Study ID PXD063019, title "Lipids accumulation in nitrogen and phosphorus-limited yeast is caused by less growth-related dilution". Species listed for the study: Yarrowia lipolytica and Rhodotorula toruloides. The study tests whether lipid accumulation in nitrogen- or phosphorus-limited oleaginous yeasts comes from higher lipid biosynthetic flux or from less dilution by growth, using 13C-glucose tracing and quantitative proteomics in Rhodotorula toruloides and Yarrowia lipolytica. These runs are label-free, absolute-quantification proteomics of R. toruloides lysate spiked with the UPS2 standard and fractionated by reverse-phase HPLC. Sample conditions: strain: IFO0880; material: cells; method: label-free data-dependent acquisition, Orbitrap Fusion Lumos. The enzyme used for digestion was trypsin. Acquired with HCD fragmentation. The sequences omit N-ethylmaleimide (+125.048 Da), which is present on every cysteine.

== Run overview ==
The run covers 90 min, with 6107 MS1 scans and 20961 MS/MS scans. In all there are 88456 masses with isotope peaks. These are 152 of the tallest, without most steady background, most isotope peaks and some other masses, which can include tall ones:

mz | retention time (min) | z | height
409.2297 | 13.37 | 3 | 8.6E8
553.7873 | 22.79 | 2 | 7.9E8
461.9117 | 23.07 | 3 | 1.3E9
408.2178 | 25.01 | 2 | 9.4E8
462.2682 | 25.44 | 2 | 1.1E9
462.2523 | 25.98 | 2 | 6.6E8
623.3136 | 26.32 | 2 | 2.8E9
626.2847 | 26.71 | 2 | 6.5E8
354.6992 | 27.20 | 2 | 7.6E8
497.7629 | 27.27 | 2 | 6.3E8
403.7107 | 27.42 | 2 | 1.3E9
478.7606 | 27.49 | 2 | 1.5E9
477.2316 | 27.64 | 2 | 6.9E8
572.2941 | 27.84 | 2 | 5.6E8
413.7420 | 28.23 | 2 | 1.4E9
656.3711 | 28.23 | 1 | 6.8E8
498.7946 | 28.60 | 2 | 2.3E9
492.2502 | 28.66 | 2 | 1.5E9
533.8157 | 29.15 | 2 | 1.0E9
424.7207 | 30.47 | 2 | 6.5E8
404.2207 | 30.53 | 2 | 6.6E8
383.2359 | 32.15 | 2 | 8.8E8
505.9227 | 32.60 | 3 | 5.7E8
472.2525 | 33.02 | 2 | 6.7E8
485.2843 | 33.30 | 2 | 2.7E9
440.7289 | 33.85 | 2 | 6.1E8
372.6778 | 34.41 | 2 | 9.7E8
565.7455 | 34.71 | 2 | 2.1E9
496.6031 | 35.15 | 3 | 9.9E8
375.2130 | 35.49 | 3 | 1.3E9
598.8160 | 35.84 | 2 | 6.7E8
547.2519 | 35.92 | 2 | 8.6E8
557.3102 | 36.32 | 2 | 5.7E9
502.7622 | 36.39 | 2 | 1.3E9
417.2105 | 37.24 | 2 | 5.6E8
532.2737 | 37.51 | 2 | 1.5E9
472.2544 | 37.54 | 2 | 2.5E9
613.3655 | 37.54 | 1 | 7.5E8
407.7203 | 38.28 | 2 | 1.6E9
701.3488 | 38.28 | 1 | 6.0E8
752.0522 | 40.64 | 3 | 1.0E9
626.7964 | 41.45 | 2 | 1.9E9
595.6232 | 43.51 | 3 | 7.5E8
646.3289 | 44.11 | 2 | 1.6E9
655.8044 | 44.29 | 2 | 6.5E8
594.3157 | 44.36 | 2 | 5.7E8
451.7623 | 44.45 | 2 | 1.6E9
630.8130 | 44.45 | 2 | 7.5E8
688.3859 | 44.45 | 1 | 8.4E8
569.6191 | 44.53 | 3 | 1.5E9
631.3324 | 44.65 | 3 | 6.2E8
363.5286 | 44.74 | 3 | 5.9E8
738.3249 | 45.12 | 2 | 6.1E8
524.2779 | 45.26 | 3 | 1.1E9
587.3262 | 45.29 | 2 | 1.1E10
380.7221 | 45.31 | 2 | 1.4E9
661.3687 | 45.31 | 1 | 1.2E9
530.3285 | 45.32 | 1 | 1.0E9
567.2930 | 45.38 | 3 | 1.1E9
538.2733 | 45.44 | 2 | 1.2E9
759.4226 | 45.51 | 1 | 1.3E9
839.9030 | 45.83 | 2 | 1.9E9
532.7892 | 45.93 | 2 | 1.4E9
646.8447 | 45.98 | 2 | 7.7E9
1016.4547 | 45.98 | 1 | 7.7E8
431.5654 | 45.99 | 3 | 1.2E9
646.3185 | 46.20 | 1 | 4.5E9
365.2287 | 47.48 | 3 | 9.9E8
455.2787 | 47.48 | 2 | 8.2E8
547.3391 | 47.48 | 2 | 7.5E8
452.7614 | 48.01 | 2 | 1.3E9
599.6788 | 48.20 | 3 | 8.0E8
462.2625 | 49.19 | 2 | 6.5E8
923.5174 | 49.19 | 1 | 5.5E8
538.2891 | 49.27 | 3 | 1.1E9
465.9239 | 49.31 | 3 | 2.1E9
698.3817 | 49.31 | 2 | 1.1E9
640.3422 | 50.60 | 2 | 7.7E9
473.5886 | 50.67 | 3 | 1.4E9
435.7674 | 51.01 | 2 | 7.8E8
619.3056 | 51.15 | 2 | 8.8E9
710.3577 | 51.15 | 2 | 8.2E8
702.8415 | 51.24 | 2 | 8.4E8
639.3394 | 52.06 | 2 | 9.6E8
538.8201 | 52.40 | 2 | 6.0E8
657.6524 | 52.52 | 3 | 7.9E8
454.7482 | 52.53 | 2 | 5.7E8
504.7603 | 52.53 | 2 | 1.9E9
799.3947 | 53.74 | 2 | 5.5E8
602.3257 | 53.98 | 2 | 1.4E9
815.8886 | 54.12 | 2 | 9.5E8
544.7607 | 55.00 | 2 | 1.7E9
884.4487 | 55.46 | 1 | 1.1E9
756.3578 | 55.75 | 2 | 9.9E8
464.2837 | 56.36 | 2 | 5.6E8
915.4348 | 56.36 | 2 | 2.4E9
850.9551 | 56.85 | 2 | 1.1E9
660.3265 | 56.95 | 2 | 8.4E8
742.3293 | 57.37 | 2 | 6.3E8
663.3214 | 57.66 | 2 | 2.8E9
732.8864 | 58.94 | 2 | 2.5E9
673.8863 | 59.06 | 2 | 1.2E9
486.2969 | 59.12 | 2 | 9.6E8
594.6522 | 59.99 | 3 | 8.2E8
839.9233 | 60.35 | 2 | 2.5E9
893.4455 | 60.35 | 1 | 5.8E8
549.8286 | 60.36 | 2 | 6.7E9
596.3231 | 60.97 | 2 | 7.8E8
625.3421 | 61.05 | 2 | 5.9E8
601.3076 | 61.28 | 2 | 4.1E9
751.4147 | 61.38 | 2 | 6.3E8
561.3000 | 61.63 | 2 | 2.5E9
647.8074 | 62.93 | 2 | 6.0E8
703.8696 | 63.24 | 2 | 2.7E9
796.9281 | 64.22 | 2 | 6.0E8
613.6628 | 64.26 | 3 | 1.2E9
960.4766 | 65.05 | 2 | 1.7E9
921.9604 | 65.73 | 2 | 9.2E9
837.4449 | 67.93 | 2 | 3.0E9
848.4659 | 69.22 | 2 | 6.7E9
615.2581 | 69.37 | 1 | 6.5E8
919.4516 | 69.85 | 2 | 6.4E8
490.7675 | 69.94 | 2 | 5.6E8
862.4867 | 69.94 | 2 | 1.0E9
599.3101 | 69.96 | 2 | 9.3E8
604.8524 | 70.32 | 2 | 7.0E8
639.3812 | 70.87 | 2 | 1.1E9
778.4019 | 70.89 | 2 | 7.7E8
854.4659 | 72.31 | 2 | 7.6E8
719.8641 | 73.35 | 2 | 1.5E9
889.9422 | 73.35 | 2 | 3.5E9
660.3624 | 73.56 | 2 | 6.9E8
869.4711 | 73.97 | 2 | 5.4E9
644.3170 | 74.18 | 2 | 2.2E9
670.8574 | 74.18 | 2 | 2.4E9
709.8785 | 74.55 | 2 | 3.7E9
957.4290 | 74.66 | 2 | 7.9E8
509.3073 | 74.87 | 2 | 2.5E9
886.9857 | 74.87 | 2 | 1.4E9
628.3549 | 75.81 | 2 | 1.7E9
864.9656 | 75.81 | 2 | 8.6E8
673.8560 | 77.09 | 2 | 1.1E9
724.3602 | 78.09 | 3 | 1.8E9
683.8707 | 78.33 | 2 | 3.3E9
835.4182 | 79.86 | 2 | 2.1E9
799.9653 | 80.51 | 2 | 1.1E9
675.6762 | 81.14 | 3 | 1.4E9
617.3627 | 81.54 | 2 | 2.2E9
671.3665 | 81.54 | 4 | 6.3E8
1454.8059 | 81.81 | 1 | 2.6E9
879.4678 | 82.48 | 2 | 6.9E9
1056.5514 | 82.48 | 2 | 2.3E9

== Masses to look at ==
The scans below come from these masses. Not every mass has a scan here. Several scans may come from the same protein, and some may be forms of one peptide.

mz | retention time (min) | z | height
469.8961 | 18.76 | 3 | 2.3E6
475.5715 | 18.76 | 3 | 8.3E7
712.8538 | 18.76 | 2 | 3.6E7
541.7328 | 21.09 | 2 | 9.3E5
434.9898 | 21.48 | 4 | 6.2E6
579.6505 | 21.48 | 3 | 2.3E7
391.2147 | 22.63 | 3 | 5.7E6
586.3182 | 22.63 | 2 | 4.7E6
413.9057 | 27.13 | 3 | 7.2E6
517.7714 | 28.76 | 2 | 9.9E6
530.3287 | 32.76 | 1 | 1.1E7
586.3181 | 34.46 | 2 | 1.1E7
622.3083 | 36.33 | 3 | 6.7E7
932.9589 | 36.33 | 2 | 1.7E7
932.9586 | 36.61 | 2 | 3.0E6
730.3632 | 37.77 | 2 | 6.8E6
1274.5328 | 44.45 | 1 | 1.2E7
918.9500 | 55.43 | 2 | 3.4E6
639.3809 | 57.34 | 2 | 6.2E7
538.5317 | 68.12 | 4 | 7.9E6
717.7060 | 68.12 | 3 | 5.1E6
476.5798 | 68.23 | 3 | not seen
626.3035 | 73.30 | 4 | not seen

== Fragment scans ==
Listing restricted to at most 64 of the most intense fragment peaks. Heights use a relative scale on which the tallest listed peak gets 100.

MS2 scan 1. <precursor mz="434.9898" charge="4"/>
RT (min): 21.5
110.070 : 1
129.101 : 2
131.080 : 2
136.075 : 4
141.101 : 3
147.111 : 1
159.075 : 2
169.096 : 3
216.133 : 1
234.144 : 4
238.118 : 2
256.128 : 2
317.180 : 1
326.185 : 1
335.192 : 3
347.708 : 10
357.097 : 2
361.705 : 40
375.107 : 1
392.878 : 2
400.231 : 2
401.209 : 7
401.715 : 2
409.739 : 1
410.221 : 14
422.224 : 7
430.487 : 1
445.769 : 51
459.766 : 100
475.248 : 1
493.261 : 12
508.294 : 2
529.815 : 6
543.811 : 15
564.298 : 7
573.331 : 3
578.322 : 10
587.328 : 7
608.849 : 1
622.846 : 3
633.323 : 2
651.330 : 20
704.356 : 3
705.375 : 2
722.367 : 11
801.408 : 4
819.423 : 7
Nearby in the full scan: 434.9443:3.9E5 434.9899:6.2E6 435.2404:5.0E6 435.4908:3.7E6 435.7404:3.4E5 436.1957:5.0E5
First choice: RGPRPSAPVPASAASTSK
Probability: 0.99
Source protein: PHD-type domain-containing protein (FGENESH: predicted gene_7.287, A0A0K3CLF5)
Annotated peaks: 147.111: y1 +K | 234.144: y2 +S | 335.192: y3 +T | 422.224: y4 +S | 493.261: y5 +A | 564.298: y6 +A | 651.330: y7 +S | 722.367: y8 +A | 819.423: y9 +P | 326.185: b6^2 | 361.705: b7^2 +A | 459.766: b9^2 +PV | 508.294: b10^2 +P | 543.811: b11^2 +A | 587.328: b12^2 +S | 622.846: b13^2 +A | 129.101: y1-H2O | 216.133: y2-H2O | 317.180: y3-H2O | 475.248: y5-H2O | 633.323: y7-H2O | 704.356: y8-H2O | 801.408: y9-H2O | 401.209: y9-H2O^2 | 705.375: b7-NH3 | 401.715: b8-NH3^2 | 578.322: b12-H2O^2 | 430.487: precursor-H2O^4 | 131.080: int SA-CO | 141.101: int AP-CO | 159.075: int SA | 169.096: int AP | 238.118: int PSA-H2O | 256.128: int PSA

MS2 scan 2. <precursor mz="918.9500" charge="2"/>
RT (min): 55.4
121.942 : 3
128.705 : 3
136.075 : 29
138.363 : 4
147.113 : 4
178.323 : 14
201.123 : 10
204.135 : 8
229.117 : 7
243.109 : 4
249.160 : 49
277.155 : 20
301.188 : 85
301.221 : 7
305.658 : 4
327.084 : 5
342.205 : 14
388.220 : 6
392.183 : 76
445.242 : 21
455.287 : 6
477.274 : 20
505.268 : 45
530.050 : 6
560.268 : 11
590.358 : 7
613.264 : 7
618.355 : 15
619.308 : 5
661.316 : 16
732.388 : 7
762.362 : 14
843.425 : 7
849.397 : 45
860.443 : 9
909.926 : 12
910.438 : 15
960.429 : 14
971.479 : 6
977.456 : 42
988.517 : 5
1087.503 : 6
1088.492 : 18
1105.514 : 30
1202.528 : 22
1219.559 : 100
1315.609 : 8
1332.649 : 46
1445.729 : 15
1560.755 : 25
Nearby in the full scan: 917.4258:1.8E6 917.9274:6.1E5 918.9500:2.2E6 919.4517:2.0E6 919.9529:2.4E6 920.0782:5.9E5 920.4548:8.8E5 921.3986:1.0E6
First choice: YIDLLNQQSTTN(deam)GSPGK
Probability: 0.99
Source protein: PHD-type domain-containing protein (FGENESH: predicted gene_7.287, A0A0K3CLF5)
Annotated peaks: 147.113: y1 +K | 204.135: y2 +G | 301.188: y3 +P | 388.220: y4 +S | 445.242: y5 +G | 560.268: y6 +N(deam) | 661.316: y7 +T | 762.362: y8 +T | 849.397: y9 +S | 977.456: y10 +Q | 1105.514: y11 +Q | 1219.559: y12 +N | 1332.649: y13 +L | 1445.729: y14 +L | 1560.755: y15 +D | 277.155: b2 +YI | 392.183: b3 +D | 505.268: b4 +L | 618.355: b5 +L | 732.388: b6 +N | 988.517: b8 +QQ | 960.429: y10-NH3 | 1087.503: y11-H2O | 1088.492: y11-NH3 | 1202.528: y12-NH3 | 1315.609: y13-NH3 | 843.425: b7-NH3 | 971.479: b8-NH3 | 249.160: a2 | 477.274: a4 | 590.358: a5 | 910.438: precursor-NH3^2 | 201.123: int ID-CO | 229.117: int ID | 243.109: int NQ | 342.205: int IDL | 455.287: int IDLL | 136.075: imm. Y

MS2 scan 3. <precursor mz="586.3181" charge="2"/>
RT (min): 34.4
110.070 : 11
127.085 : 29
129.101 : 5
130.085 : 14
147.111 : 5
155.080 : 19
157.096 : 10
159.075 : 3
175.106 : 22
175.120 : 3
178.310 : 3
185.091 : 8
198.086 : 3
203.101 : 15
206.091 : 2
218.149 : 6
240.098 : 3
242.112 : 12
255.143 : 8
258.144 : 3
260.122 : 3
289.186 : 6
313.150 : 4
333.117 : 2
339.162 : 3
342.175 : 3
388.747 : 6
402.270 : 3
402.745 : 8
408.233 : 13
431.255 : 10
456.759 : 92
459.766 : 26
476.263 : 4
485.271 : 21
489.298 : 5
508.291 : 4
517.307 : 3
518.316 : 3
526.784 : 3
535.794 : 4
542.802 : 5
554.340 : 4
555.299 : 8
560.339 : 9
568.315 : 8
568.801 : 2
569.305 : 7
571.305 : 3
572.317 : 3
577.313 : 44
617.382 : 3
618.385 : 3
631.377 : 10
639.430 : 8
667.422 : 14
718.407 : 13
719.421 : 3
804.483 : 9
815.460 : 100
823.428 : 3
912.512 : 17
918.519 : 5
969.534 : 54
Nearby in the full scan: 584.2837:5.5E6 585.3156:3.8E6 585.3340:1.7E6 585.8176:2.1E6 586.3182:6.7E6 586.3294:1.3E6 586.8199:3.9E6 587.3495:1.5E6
First choice: TTGPPSAASLAAK
Probability: 0.99
Source protein: WD40-repeat-containing domain protein (AAT19DRAFT_10239, A0A2T0A070)
Annotated peaks: 147.111: y1 +K | 218.149: y2 +A | 289.186: y3 +A | 402.270: y4 +L | 489.298: y5 +S | 560.339: y6 +A | 631.377: y7 +A | 718.407: y8 +S | 815.460: y9 +P | 408.233: y9^2 | 912.512: y10 +P | 456.759: y10^2 | 969.534: y11 +G | 485.271: y11^2 | 535.794: y12^2 +T | 203.101: b2 +TT | 260.122: b3 +G | 129.101: y1-H2O | 130.085: y1-NH3 | 476.263: y11-H2O^2 | 526.784: y12-H2O^2 | 185.091: b2-H2O | 242.112: b3-H2O | 339.162: b4-H2O | 175.106: a2 | 577.313: precursor-H2O^2 | 127.085: int GP-CO | 155.080: int GP | 159.075: int TG

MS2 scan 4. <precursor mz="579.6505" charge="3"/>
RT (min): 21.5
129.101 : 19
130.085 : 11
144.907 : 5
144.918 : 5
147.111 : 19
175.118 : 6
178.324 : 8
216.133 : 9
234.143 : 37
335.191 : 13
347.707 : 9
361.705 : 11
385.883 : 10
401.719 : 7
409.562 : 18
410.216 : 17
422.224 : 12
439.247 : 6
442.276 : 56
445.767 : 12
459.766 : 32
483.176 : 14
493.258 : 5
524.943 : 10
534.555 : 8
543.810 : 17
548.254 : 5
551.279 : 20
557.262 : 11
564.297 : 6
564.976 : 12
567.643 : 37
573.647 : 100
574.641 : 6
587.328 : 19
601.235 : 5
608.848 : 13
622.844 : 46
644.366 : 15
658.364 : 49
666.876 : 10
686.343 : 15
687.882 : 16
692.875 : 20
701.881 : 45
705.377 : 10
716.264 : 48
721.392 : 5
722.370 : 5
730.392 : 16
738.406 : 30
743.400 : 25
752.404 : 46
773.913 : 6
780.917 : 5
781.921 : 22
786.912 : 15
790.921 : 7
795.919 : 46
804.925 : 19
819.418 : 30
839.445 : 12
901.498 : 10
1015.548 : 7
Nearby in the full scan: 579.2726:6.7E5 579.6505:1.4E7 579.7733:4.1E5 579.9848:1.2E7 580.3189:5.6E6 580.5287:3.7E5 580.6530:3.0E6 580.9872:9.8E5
Same neutral mass as scan 1, in a different charge state and at about the same time. Shared peaks include that scan's y1, y2, y3, y4, y5, y6, y8 and y9.
First choice: RGPRPSAPVPASAASTSK
Probability: 0.99
Source protein: PHD-type domain-containing protein (FGENESH: predicted gene_7.287, A0A0K3CLF5)
Annotated peaks: 147.111: y1 +K | 234.143: y2 +S | 335.191: y3 +T | 422.224: y4 +S | 493.258: y5 +A | 564.297: y6 +A | 722.370: y8 +AS | 819.418: y9 +P | 410.216: y9^2 | 1015.548: y11 +PV | 790.921: y17^2 | 361.705: b7^2 | 459.766: b9^2 +PV | 543.810: b11^2 +PA | 587.328: b12^2 +S | 622.844: b13^2 +A | 658.364: b14^2 +A | 701.881: b15^2 +S | 752.404: b16^2 +T | 795.919: b17^2 +S | 129.101: y1-H2O | 130.085: y1-NH3 | 216.133: y2-H2O | 781.921: y17-H2O^2 | 705.377: b7-NH3 | 401.719: b8-NH3^2 | 901.498: b9-NH3 | 692.875: b15-H2O^2 | 743.400: b16-H2O^2 | 786.912: b17-H2O^2 | 573.647: precursor-H2O^3

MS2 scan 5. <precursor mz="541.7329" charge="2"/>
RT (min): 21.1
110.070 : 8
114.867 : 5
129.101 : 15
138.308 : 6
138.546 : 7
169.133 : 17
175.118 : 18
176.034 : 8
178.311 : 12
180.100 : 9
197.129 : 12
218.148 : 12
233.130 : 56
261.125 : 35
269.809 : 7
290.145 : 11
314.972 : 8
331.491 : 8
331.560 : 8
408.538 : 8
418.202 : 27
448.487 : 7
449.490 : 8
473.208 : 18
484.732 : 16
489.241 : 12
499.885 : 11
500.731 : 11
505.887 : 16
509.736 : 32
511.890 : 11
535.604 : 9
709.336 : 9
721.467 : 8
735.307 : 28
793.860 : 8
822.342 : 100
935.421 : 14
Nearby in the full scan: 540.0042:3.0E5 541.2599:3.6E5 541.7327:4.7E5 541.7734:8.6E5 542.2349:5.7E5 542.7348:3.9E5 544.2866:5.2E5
First choice: M(ox)LQNM(ox)EER
Probability: 0.30
Source protein: Uncharacterized protein (B0I71DRAFT_12727, A0A1D8NMX7, Yarrowia lipolytica), if the peptide is right
Annotated peaks: 175.118: y1 +R | 822.342: y6 | 935.421: y7 +L | 261.125: b2 +M(ox)L | 197.129: b2-CH4SO | 233.130: a2 | 509.736: precursor-CH4SO^2

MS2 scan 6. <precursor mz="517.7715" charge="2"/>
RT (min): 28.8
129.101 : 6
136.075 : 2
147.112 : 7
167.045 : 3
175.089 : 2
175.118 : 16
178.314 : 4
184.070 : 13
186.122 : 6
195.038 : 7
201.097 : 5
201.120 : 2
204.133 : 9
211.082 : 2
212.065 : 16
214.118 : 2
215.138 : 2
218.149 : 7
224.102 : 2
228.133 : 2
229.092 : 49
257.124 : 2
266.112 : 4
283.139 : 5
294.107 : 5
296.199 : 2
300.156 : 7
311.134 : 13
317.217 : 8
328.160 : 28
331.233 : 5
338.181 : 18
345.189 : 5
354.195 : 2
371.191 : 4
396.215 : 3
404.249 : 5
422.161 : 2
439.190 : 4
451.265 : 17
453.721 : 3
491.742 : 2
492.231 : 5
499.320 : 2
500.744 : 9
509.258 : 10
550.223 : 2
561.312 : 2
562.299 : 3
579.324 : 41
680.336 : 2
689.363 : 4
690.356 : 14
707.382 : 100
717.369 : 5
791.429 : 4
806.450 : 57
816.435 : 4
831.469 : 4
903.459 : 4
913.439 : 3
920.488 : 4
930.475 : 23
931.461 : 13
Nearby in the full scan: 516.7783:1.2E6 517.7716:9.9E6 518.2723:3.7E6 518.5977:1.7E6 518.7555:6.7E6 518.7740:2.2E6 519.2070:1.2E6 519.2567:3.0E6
First choice: NNVQQLYR
Probability: 0.99
Source protein: Cohesin-associated protein Pds5 (AAT19DRAFT_9437, A0A2T0A261)
Annotated peaks: 175.118: y1 +R | 338.181: y2 +Y | 451.265: y3 +L | 579.324: y4 +Q | 707.382: y5 +Q | 354.195: y5^2 | 806.450: y6 +V | 920.488: y7 +N | 229.092: b2 +NN | 328.160: b3 +V | 561.312: y4-H2O | 562.299: y4-NH3 | 690.356: y5-NH3 | 903.459: y7-NH3 | 211.082: b2-H2O | 212.065: b2-NH3 | 311.134: b3-NH3 | 439.190: b4-NH3 | 680.336: b6-NH3 | 201.097: a2 | 509.258: precursor-NH3^2 | 186.122: int NV-CO | 214.118: int NV | 228.133: int VQ | 257.124: int QQ | 136.075: imm. Y

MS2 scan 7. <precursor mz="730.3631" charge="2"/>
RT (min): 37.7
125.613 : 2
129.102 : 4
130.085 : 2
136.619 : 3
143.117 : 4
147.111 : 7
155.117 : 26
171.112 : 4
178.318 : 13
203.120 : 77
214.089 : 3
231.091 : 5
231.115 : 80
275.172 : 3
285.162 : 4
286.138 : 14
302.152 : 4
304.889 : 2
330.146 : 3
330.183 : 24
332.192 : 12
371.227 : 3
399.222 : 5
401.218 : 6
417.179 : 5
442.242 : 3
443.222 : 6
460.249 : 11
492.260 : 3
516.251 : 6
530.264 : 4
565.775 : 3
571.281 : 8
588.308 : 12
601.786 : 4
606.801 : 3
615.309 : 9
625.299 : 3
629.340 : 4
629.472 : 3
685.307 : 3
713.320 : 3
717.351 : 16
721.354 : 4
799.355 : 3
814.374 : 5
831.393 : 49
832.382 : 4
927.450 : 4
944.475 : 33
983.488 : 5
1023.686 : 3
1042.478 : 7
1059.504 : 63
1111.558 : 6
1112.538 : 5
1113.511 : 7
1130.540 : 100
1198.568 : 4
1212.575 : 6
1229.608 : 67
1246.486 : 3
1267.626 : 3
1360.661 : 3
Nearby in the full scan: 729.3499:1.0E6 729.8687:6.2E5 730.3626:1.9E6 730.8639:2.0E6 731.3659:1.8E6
First choice: VMVADLNEQQGQK
Probability: 0.99
Source protein: RHTO0S18e01200g1_1 (RHTO0S_18e01200g, A0A061BEX1)
Annotated peaks: 147.111: y1 +K | 275.172: y2 +Q | 332.192: y3 +G | 460.249: y4 +Q | 588.308: y5 +Q | 717.351: y6 +E | 831.393: y7 +N | 944.475: y8 +L | 1059.504: y9 +D | 1130.540: y10 +A | 565.775: y10^2 | 1229.608: y11 +V | 615.309: y11^2 | 1360.661: y12 +M | 231.115: b2 +VM | 330.183: b3 +V | 401.218: b4 +A | 516.251: b5 +D | 129.102: y1-H2O | 130.085: y1-NH3 | 442.242: y4-H2O | 443.222: y4-NH3 | 571.281: y5-NH3 | 814.374: y7-NH3 | 927.450: y8-NH3 | 1042.478: y9-NH3 | 1112.538: y10-H2O | 1113.511: y10-NH3 | 1212.575: y11-NH3 | 606.801: y11-NH3^2 | 203.120: a2 | 721.354: precursor-H2O^2 | 143.117: int VA-CO | 171.112: int VA | 286.138: int VAD | 302.152: int MVA | 399.222: int VADL | 417.179: int MVAD

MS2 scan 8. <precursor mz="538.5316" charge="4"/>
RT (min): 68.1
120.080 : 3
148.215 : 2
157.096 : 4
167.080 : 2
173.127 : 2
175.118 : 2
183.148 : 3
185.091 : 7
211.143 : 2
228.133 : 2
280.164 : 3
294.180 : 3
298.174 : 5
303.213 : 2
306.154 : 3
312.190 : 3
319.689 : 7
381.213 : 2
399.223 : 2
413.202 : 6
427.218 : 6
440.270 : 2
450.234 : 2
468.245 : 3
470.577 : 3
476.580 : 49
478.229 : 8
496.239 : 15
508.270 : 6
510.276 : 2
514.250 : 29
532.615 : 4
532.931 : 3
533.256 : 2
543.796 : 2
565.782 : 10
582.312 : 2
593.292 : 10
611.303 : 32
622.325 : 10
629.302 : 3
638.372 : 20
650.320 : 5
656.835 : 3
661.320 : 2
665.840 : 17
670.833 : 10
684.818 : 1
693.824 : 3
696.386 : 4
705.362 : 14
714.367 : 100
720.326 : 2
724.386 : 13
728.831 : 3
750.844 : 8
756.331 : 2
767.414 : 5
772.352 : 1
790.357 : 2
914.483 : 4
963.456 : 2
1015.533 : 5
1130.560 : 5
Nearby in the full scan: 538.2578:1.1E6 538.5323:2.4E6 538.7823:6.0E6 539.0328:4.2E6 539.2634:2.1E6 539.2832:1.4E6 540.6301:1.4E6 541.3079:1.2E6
First choice: SPLTDPLPSIDTFEPTHRK
Probability: 0.95
Source protein: Protein kinase domain-containing protein (AAT19DRAFT_12710, A0A2T0AH23)
Annotated peaks: 303.213: y2 +RK | 440.270: y3 +H | 638.372: y5 +PT | 319.689: y5^2 | 767.414: y6 +E | 914.483: y7 +F | 1015.533: y8 +T | 508.270: y8^2 | 1130.560: y9 +D | 565.782: y9^2 | 622.325: y10^2 +I | 665.840: y11^2 +S | 714.367: y12^2 +P | 476.580: y12^3 | 185.091: b2 +SP | 298.174: b3 +L | 399.223: b4 +T | 514.250: b5 +D | 611.303: b6 +P | 724.386: b7 +L | 656.835: y11-H2O^2 | 705.362: y12-H2O^2 | 167.080: b2-H2O | 280.164: b3-H2O | 381.213: b4-H2O | 496.239: b5-H2O | 593.292: b6-H2O | 157.096: a2 | 183.148: int PL-CO | 211.143: int PL | 294.180: int PLT-H2O | 312.190: int PLT | 413.202: int PSID | 427.218: int PLTD | 661.320: int PSIDTF | 120.080: imm. F

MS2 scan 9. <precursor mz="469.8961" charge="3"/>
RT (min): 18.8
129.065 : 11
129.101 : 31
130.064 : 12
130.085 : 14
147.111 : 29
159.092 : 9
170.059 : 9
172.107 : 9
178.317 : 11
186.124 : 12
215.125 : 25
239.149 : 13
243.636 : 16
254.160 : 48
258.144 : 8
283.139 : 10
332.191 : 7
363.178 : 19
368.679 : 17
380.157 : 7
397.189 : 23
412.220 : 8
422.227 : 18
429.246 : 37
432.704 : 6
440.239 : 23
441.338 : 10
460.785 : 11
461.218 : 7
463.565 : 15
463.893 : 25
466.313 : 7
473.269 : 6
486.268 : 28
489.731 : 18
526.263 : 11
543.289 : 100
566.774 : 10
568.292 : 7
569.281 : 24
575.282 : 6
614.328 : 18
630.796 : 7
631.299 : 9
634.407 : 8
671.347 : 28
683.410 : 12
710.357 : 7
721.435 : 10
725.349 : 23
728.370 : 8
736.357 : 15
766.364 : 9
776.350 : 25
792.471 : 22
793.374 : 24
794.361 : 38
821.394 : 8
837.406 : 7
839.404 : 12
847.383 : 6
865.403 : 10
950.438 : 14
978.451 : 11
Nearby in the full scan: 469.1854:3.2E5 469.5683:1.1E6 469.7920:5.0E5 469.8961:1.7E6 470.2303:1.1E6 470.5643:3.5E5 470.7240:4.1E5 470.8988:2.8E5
First choice: RPWEQ(-nh3)GGAGGPGQK
Probability: 0.90
Source protein: PHD-type domain-containing protein (FGENESH: predicted gene_7.287, A0A0K3CLF5)
Annotated peaks: 147.111: y1 +K | 332.191: y3 +GQ | 429.246: y4 +P | 215.125: y4^2 | 486.268: y5 +G | 243.636: y5^2 | 543.289: y6 +G | 614.328: y7 +A | 671.347: y8 +G | 728.370: y9 +G | 839.404: y10 +Q(-nh3) | 254.160: b2 +RP | 440.239: b3 +W | 569.281: b4 +E | 794.361: b7 +Q(-nh3)GG | 865.403: b8 +A | 631.299: b13^2 | 129.101: y1-H2O | 130.085: y1-NH3 | 258.144: y2-NH3 | 412.220: y4-NH3 | 526.263: y6-NH3 | 950.438: y11-H2O | 422.227: b3-H2O | 776.350: b7-H2O | 847.383: b8-H2O | 766.364: a7 | 837.406: a8 | 463.893: precursor-H2O^3 | 129.065: int GA | 283.139: int PGQ | 159.092: imm. W

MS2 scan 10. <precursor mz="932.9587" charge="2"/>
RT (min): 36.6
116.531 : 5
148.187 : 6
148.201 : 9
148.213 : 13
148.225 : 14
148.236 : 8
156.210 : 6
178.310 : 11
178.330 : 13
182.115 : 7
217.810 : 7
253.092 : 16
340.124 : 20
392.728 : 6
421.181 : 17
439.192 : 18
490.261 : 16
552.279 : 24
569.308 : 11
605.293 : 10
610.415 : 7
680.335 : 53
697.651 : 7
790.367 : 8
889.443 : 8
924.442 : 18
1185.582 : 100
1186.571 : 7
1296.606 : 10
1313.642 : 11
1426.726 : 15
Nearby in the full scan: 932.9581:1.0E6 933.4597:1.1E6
First choice: DHSVLQPGAAVGQDGGAGTK
Probability: 0.90
Source protein: PHD-type domain-containing protein (FGENESH: predicted gene_7.287, A0A0K3CLF5)
Annotated peaks: 490.261: y6 | 605.293: y7 +D | 790.367: y9 +GQ | 889.443: y10 +V | 1185.582: y14 | 1313.642: y15 +Q | 1426.726: y16 +L | 253.092: b2 +DH | 340.124: b3 +S | 439.192: b4 +V | 552.279: b5 +L | 680.335: b6 +Q | 1296.606: y15-NH3 | 421.181: b4-H2O | 924.442: precursor-NH3^2

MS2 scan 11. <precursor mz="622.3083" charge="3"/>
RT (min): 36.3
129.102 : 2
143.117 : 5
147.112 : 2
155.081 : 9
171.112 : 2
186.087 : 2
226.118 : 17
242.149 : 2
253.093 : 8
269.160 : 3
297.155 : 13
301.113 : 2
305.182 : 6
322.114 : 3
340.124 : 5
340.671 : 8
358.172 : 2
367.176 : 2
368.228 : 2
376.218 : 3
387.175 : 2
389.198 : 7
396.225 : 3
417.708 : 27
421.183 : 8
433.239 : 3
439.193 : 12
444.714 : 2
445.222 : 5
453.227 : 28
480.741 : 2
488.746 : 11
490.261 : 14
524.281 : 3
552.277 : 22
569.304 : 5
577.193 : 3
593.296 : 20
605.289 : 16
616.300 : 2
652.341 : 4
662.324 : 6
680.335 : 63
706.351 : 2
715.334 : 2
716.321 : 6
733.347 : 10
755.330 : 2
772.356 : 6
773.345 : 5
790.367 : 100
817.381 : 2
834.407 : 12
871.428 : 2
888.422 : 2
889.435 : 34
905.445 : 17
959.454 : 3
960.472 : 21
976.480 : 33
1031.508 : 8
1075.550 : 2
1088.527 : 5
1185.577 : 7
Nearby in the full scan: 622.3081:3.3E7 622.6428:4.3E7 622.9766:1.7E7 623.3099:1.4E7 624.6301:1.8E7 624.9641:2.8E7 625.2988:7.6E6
The same neutral mass as scan 10, at another charge and at about the same time. Recurring here: that scan's b4, b5, b6, y6, y7, y9, y10 and y14.
First choice: DHSVLQPGAAVGQDGGAGTK
Probability: 0.99
Source protein: PHD-type domain-containing protein (FGENESH: predicted gene_7.287, A0A0K3CLF5)
Annotated peaks: 147.112: y1 +K | 305.182: y3 +GT | 376.218: y4 +A | 433.239: y5 +G | 490.261: y6 +G | 605.289: y7 +D | 733.347: y8 +Q | 367.176: y8^2 | 790.367: y9 +G | 889.435: y10 +V | 445.222: y10^2 | 960.472: y11 +A | 480.741: y11^2 | 1031.508: y12 +A | 1088.527: y13 +G | 1185.577: y14 +P | 593.296: y14^2 | 253.093: b2 +DH | 340.124: b3 +S | 439.193: b4 +V | 552.277: b5 +L | 680.335: b6 +Q | 340.671: b6^2 | 389.198: b7^2 +P | 834.407: b8 +G | 417.708: b8^2 | 905.445: b9 +A | 453.227: b9^2 | 976.480: b10 +A | 488.746: b10^2 | 1075.550: b11 +V | 129.102: y1-H2O | 715.334: y8-H2O | 716.321: y8-NH3 | 358.172: y8-H2O^2 | 772.356: y9-H2O | 773.345: y9-NH3 | 387.175: y9-NH3^2 | 871.428: y10-H2O | 322.114: b3-H2O | 421.183: b4-H2O | 662.324: b6-H2O | 817.381: b8-NH3 | 888.422: b9-NH3 | 444.714: b9-NH3^2 | 959.454: b10-NH3 | 524.281: a5 | 652.341: a6 | 616.300: precursor-H2O^3 | 143.117: int AV-CO | 155.081: int PG | 171.112: int AV | 186.087: int GQ | 226.118: int QP | 242.149: int LQ | 297.155: int PGAA | 301.113: int GQD | 396.225: int LQPG

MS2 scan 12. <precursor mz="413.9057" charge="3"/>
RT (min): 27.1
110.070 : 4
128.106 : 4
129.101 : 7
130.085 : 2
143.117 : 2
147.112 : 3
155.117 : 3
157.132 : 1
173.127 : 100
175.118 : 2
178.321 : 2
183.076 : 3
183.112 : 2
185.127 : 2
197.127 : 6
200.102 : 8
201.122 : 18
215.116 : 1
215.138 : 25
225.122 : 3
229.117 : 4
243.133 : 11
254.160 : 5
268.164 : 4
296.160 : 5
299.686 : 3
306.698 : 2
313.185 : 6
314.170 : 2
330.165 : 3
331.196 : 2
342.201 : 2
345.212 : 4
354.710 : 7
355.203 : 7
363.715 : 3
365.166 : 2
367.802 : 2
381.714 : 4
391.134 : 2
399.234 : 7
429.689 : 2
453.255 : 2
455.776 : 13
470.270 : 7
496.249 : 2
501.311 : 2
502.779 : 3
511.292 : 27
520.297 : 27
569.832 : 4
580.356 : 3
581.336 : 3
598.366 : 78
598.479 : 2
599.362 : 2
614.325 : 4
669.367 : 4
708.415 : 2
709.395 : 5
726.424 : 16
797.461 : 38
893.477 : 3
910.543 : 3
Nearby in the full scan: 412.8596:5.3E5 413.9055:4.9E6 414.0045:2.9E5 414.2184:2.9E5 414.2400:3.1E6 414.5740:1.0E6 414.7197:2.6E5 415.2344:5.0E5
First choice: TVELAQPRPTK
Probability: 0.99
Source protein: Protein kinase domain-containing protein (AAT19DRAFT_12710, A0A2T0AH23)
Annotated peaks: 147.112: y1 +K | 345.212: y3 +PT | 501.311: y4 +R | 598.366: y5 +P | 299.686: y5^2 | 726.424: y6 +Q | 363.715: y6^2 | 797.461: y7 +A | 399.234: y7^2 | 910.543: y8 +L | 455.776: y8^2 | 520.297: y9^2 +E | 569.832: y10^2 +V | 201.122: b2 +TV | 330.165: b3 +E | 129.101: y1-H2O | 130.085: y1-NH3 | 580.356: y5-H2O | 581.336: y5-NH3 | 708.415: y6-H2O | 709.395: y6-NH3 | 354.710: y6-H2O^2 | 355.203: y6-NH3^2 | 511.292: y9-H2O^2 | 183.112: b2-H2O | 173.127: a2 | 157.132: int LA-CO | 185.127: int LA | 200.102: int AQ | 215.138: int EL-CO | 225.122: int EL-H2O | 229.117: int VE | 243.133: int EL | 254.160: int PR | 296.160: int ELA-H2O | 313.185: int LAQ | 314.170: int ELA | 342.201: int VEL | 453.255: int AQPR

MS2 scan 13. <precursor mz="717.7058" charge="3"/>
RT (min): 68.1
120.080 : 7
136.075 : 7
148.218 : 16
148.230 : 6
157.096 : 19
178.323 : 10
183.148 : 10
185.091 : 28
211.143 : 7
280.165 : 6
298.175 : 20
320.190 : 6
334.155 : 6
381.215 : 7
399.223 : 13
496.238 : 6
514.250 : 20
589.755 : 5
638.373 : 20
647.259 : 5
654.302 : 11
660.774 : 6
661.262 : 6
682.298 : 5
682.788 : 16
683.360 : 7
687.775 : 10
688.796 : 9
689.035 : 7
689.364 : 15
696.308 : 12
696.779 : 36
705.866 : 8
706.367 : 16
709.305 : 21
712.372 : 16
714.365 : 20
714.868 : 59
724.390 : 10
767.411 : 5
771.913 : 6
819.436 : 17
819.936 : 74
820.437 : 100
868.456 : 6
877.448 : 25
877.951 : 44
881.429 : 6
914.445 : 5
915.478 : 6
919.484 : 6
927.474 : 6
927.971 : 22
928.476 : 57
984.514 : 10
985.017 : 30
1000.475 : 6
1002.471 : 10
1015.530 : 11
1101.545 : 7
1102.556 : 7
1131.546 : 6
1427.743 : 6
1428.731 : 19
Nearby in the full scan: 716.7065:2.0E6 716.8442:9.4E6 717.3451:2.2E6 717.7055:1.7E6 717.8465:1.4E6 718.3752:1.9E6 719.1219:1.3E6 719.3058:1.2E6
The same neutral mass as scan 8, at another charge and at about the same time. The peaks in common include that scan's b3, b4, b5, b7, y5, y6, y8 and y12^2.
First choice: SPLTDPLPSIDTFEPTHRK
Probability: 0.90
Source protein: Protein kinase domain-containing protein (AAT19DRAFT_12710, A0A2T0AH23)
Annotated peaks: 638.373: y5 | 767.411: y6 +E | 1015.530: y8 +TF | 1427.743: y12 | 714.365: y12^2 | 819.436: y14^2 +PL | 927.474: y16^2 +TD | 185.091: b2 +SP | 298.175: b3 +L | 399.223: b4 +T | 514.250: b5 +D | 724.390: b7 +PL | 280.165: b3-H2O | 381.215: b4-H2O | 496.238: b5-H2O | 706.367: b7-H2O | 157.096: a2 | 120.080: imm. F

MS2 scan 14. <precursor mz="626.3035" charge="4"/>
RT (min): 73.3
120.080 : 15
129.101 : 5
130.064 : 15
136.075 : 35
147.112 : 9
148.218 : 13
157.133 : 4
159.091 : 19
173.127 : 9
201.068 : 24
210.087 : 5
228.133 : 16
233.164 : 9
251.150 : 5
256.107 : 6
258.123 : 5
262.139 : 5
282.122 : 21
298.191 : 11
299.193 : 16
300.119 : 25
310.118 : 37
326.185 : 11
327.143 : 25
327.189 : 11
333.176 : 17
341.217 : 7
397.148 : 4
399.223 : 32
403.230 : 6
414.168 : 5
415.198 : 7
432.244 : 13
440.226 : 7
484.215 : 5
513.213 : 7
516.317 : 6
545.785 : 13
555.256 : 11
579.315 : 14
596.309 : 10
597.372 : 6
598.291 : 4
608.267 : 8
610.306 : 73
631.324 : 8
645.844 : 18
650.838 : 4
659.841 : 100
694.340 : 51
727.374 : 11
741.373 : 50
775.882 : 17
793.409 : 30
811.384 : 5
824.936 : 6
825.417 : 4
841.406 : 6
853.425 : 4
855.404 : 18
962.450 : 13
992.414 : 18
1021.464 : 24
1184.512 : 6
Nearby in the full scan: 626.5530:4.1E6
First choice: IRVDLPGHSDEVYCVDFVADK
Probability: 0.99
Source protein: WD40-repeat-containing domain protein (AAT19DRAFT_10239, A0A2T0A070)
Annotated peaks: 147.112: y1 +K | 262.139: y2 +D | 333.176: y3 +A | 432.244: y4 +V | 579.315: y5 +F | 694.340: y6 +D | 793.409: y7 +V | 1021.464: y8 +C | 597.372: b5 | 299.193: b5^2 | 545.785: b10^2 | 610.306: b11^2 +E | 659.841: b12^2 +V | 440.226: b12^3 | 741.373: b13^2 +Y | 855.404: b14^2 +C | 962.450: b16^2 +VD | 129.101: y1-H2O | 650.838: b12-H2O^2 | 282.122: int GHS | 397.148: int GHSD | 120.080: imm. F | 136.075: imm. Y

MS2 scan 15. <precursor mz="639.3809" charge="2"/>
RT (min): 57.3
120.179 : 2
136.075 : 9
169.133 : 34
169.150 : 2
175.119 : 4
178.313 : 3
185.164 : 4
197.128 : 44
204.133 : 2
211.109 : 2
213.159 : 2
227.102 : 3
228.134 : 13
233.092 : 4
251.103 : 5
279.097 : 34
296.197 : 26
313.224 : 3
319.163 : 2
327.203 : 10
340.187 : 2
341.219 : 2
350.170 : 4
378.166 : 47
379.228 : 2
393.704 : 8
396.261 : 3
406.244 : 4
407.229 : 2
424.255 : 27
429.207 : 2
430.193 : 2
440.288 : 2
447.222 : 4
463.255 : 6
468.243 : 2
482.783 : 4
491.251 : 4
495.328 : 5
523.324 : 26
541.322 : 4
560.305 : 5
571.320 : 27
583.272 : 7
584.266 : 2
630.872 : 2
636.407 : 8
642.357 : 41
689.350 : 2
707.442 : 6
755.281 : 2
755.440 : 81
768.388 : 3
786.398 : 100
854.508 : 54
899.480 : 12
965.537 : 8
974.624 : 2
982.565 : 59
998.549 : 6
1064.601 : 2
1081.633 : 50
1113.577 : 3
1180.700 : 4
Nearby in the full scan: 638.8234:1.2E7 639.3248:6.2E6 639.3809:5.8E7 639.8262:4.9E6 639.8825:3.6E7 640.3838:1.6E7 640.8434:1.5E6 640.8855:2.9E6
First choice: PVVQVIAPAVER
Probability: 0.99
Source protein: Phosphatidate cytidylyltransferase (FGENESH: predicted gene_3.119, A0A0K3CAZ9)
Annotated peaks: 175.119: y1 +R | 571.320: y5 | 642.357: y6 +A | 755.440: y7 +I | 854.508: y8 +V | 982.565: y9 +Q | 1081.633: y10 +V | 541.322: y10^2 | 1180.700: y11 +V | 197.128: b2 +PV | 296.197: b3 +V | 424.255: b4 +Q | 523.324: b5 +V | 636.407: b6 +I | 707.442: b7 +A | 965.537: y9-NH3 | 482.783: y9-H2O^2 | 1064.601: y10-NH3 | 406.244: b4-H2O | 407.229: b4-NH3 | 169.133: a2 | 396.261: a4 | 495.328: a5 | 630.872: precursor-NH3^2 | 185.164: int VI-CO | 213.159: int VI | 228.134: int VQ | 327.203: int VVQ | 341.219: int QVI | 440.288: int VQVI

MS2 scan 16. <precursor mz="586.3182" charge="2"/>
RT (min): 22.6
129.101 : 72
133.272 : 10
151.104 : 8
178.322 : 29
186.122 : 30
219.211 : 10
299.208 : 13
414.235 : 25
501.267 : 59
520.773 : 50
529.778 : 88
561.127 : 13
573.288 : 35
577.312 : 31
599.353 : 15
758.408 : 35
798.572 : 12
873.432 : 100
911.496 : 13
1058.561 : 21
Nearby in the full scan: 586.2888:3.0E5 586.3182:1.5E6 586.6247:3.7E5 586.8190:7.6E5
First choice: IGKDGKPSQEL
Probability: 0.99
Source protein: Histone H2A (FGENESH: predicted gene_3.273, A0A0K3CFH9)
Annotated peaks: 573.288: y5 | 758.408: y7 +GK | 873.432: y8 +D | 501.267: y9^2 +K | 529.778: y10^2 +G | 299.208: b3 +IGK | 414.235: b4 +D | 599.353: b6 +GK | 911.496: b9 +PSQ | 520.773: b10^2 +E | 577.312: precursor-H2O^2 | 186.122: int GK

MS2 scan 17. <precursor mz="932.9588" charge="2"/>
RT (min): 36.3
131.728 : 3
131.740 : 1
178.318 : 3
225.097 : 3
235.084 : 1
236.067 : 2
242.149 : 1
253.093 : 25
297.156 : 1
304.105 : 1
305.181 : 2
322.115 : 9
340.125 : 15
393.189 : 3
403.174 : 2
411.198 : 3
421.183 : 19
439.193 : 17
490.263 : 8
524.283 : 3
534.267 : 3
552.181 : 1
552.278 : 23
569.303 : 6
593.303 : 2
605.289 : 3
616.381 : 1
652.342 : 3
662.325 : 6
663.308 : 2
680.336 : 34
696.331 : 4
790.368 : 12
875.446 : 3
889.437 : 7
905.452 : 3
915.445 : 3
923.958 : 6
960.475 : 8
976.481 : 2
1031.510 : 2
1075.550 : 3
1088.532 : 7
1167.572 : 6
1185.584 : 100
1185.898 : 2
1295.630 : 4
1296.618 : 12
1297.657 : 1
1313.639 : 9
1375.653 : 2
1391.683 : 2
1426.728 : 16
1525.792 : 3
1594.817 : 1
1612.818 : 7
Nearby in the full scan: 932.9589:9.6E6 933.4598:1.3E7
Same neutral mass as scan 11, in a different charge state and at about the same time. Shared peaks include scan 11's y6, y7, y9, y10, y11, y12, y13 and y14.
First choice: DHSVLQPGAAVGQDGGAGTK
Probability: 0.99
Source protein: PHD-type domain-containing protein (FGENESH: predicted gene_7.287, A0A0K3CLF5)
Annotated peaks: 305.181: y3 +GTK | 490.263: y6 +GGA | 605.289: y7 +D | 790.368: y9 +GQ | 889.437: y10 +V | 960.475: y11 +A | 1031.510: y12 +A | 1088.532: y13 +G | 1185.584: y14 +P | 1313.639: y15 +Q | 1426.728: y16 +L | 1525.792: y17 +V | 1612.818: y18 +S | 875.446: y19^2 +H | 253.093: b2 +DH | 340.125: b3 +S | 439.193: b4 +V | 552.278: b5 +L | 680.336: b6 +Q | 905.452: b9 +PGA | 976.481: b10 +A | 1075.550: b11 +V | 1375.653: b14 +GQD | 1167.572: y14-H2O | 1295.630: y15-H2O | 1296.618: y15-NH3 | 1594.817: y18-H2O | 235.084: b2-H2O | 322.115: b3-H2O | 421.183: b4-H2O | 534.267: b5-H2O | 662.325: b6-H2O | 663.308: b6-NH3 | 225.097: a2 | 411.198: a4 | 524.283: a5 | 652.342: a6 | 923.958: precursor-H2O^2 | 242.149: int LQ | 297.156: int PGAA

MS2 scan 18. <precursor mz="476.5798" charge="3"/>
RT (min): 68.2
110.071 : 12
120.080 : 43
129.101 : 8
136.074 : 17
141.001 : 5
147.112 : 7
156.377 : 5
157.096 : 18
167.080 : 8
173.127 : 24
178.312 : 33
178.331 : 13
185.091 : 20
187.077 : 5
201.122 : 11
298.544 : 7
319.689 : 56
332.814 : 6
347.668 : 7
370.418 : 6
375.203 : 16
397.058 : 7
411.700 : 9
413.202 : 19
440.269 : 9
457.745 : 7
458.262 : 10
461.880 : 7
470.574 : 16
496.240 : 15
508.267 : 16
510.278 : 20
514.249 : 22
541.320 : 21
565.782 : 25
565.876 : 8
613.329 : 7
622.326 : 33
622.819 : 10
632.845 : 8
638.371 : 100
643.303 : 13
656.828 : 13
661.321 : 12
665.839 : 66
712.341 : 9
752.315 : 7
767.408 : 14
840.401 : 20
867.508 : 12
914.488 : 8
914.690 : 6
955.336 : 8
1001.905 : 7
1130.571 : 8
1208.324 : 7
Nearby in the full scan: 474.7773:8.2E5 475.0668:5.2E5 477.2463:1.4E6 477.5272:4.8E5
Compared with scan 13, the neutral mass is about 723.38 Da lighter. Recurring here: scan 13's y5 and y6. Moved by the same mass, divided by the ion's charge: scan 13's y14^2 to 457.745 (y7^2 here), y16^2 to 565.782 (y9^2 here).
First choice: PSIDTFEPTHRK
Probability: 0.99
Source protein: Protein kinase domain-containing protein (AAT19DRAFT_12710, A0A2T0AH23)
Annotated peaks: 147.112: y1 +K | 440.269: y3 +HR | 541.320: y4 +T | 638.371: y5 +P | 319.689: y5^2 | 767.408: y6 +E | 914.488: y7 +F | 457.745: y7^2 | 508.267: y8^2 +T | 1130.571: y9 +D | 565.782: y9^2 | 622.326: y10^2 +I | 665.839: y11^2 +S | 185.091: b2 +PS | 413.202: b4 +ID | 514.249: b5 +T | 661.321: b6 +F | 129.101: y1-H2O | 375.203: y6-H2O^2 | 656.828: y11-H2O^2 | 167.080: b2-H2O | 496.240: b5-H2O | 643.303: b6-H2O | 157.096: a2 | 470.574: precursor-H2O^3 | 173.127: int SI-CO | 201.122: int SI | 110.071: imm. H | 120.080: imm. F

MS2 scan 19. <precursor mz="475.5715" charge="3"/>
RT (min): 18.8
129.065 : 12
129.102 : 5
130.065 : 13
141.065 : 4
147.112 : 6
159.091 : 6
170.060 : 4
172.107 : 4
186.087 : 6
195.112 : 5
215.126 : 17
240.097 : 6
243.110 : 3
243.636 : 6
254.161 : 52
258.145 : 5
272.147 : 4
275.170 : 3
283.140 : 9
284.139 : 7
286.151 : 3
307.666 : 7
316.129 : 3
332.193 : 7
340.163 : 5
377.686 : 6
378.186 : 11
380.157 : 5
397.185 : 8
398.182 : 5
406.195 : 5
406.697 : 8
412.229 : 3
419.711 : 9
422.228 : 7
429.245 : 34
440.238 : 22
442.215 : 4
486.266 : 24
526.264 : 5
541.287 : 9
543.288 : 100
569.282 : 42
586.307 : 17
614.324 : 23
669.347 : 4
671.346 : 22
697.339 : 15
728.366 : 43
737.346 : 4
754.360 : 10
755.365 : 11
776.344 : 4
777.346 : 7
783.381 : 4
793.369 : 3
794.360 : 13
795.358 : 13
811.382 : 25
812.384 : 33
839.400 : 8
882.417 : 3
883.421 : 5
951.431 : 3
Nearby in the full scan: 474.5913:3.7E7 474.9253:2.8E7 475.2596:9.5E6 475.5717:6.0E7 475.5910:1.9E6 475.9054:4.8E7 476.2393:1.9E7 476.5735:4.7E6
Compared with scan 9, the neutral mass is about 17.03 Da heavier. Shared peaks include that scan's y4, y4^2, y5, y5^2, y6, y7, y8 and y9. Moved by the same mass: that scan's b7 to 811.382, b8 to 882.417.
First choice: RPWEQGGAGGPGQK
Probability: 0.99
Source protein: PHD-type domain-containing protein (FGENESH: predicted gene_7.287, A0A0K3CLF5)
Annotated peaks: 147.112: y1 +K | 275.170: y2 +Q | 332.193: y3 +G | 429.245: y4 +P | 215.126: y4^2 | 486.266: y5 +G | 243.636: y5^2 | 543.288: y6 +G | 272.147: y6^2 | 614.324: y7 +A | 307.666: y7^2 | 671.346: y8 +G | 728.366: y9 +G | 254.161: b2 +RP | 440.238: b3 +W | 569.282: b4 +E | 697.339: b5 +Q | 754.360: b6 +G | 377.686: b6^2 | 811.382: b7 +G | 406.195: b7^2 | 882.417: b8 +A | 129.102: y1-H2O | 258.145: y2-NH3 | 526.264: y6-NH3 | 839.400: y10-NH3 | 422.228: b3-H2O | 793.369: b7-H2O | 794.360: b7-NH3 | 397.185: b7-H2O^2 | 541.287: a4 | 669.347: a5 | 129.065: int GA | 186.087: int QG | 243.110: int QGG | 283.140: int PGQ | 284.139: int PW | 316.129: int WE | 340.163: int GPGQ | 159.091: imm. W

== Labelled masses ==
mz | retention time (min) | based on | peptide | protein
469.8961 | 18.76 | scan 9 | RPWEQ(-nh3)GGAGGPGQK | PHD-type domain-containing protein (A0A0K3CLF5)
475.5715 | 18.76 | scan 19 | RPWEQGGAGGPGQK | PHD-type domain-containing protein (A0A0K3CLF5)
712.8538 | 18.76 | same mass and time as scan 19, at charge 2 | RPWEQGGAGGPGQK | PHD-type domain-containing protein (A0A0K3CLF5)
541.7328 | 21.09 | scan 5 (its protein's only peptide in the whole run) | M(ox)LQNM(ox)EER (only a guess) | Uncharacterized protein (A0A1D8NMX7), if the peptide is right (rests on one peptide)
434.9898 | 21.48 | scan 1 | RGPRPSAPVPASAASTSK | PHD-type domain-containing protein (A0A0K3CLF5)
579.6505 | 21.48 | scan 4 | RGPRPSAPVPASAASTSK | PHD-type domain-containing protein (A0A0K3CLF5)
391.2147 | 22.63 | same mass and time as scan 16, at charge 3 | IGKDGKPSQEL | Histone H2A (A0A0K3CFH9)
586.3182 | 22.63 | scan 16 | IGKDGKPSQEL | Histone H2A (A0A0K3CFH9)
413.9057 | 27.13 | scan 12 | TVELAQPRPTK | Protein kinase domain-containing protein (A0A2T0AH23)
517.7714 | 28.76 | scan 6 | NNVQQLYR | Cohesin-associated protein Pds5 (A0A2T0A261)
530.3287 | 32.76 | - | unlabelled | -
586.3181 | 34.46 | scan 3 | TTGPPSAASLAAK | WD40-repeat-containing domain protein (A0A2T0A070)
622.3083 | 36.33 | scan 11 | DHSVLQPGAAVGQDGGAGTK | PHD-type domain-containing protein (A0A0K3CLF5)
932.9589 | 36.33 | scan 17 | DHSVLQPGAAVGQDGGAGTK | PHD-type domain-containing protein (A0A0K3CLF5)
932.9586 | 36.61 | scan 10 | DHSVLQPGAAVGQDGGAGTK | PHD-type domain-containing protein (A0A0K3CLF5)
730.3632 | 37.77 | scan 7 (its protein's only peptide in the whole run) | VMVADLNEQQGQK | RHTO0S18e01200g1_1 (A0A061BEX1) (rests on one peptide)
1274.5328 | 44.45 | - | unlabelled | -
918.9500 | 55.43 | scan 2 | YIDLLNQQSTTN(deam)GSPGK | PHD-type domain-containing protein (A0A0K3CLF5)
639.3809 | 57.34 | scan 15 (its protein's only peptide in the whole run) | PVVQVIAPAVER | Phosphatidate cytidylyltransferase (A0A0K3CAZ9) (rests on one peptide)
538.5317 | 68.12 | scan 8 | SPLTDPLPSIDTFEPTHRK | Protein kinase domain-containing protein (A0A2T0AH23)
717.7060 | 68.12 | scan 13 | SPLTDPLPSIDTFEPTHRK | Protein kinase domain-containing protein (A0A2T0AH23)
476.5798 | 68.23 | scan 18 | PSIDTFEPTHRK | Protein kinase domain-containing protein (A0A2T0AH23)
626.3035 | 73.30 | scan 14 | IRVDLPGHSDEVYCVDFVADK | WD40-repeat-containing domain protein (A0A2T0A070)

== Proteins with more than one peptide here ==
- Scans 1, 2, 4, 9, 10, 11, 17 and 19: 4 peptides of PHD-type domain-containing protein (FGENESH: predicted gene_7.287, A0A0K3CLF5). These scans cover residues 62-81, 455-471, 492-509 and 600-613 of its 767 residues.
- Scans 3 and 14: 2 peptides of WD40-repeat-containing domain protein (AAT19DRAFT_10239, A0A2T0A070). These scans cover residues 14-26 and 455-475 of its 542 residues.
- Scans 8, 12, 13 and 18: 3 peptides of Protein kinase domain-containing protein (AAT19DRAFT_12710, A0A2T0AH23). These scans cover residues 528-546 and 612-622 of its 1108 residues.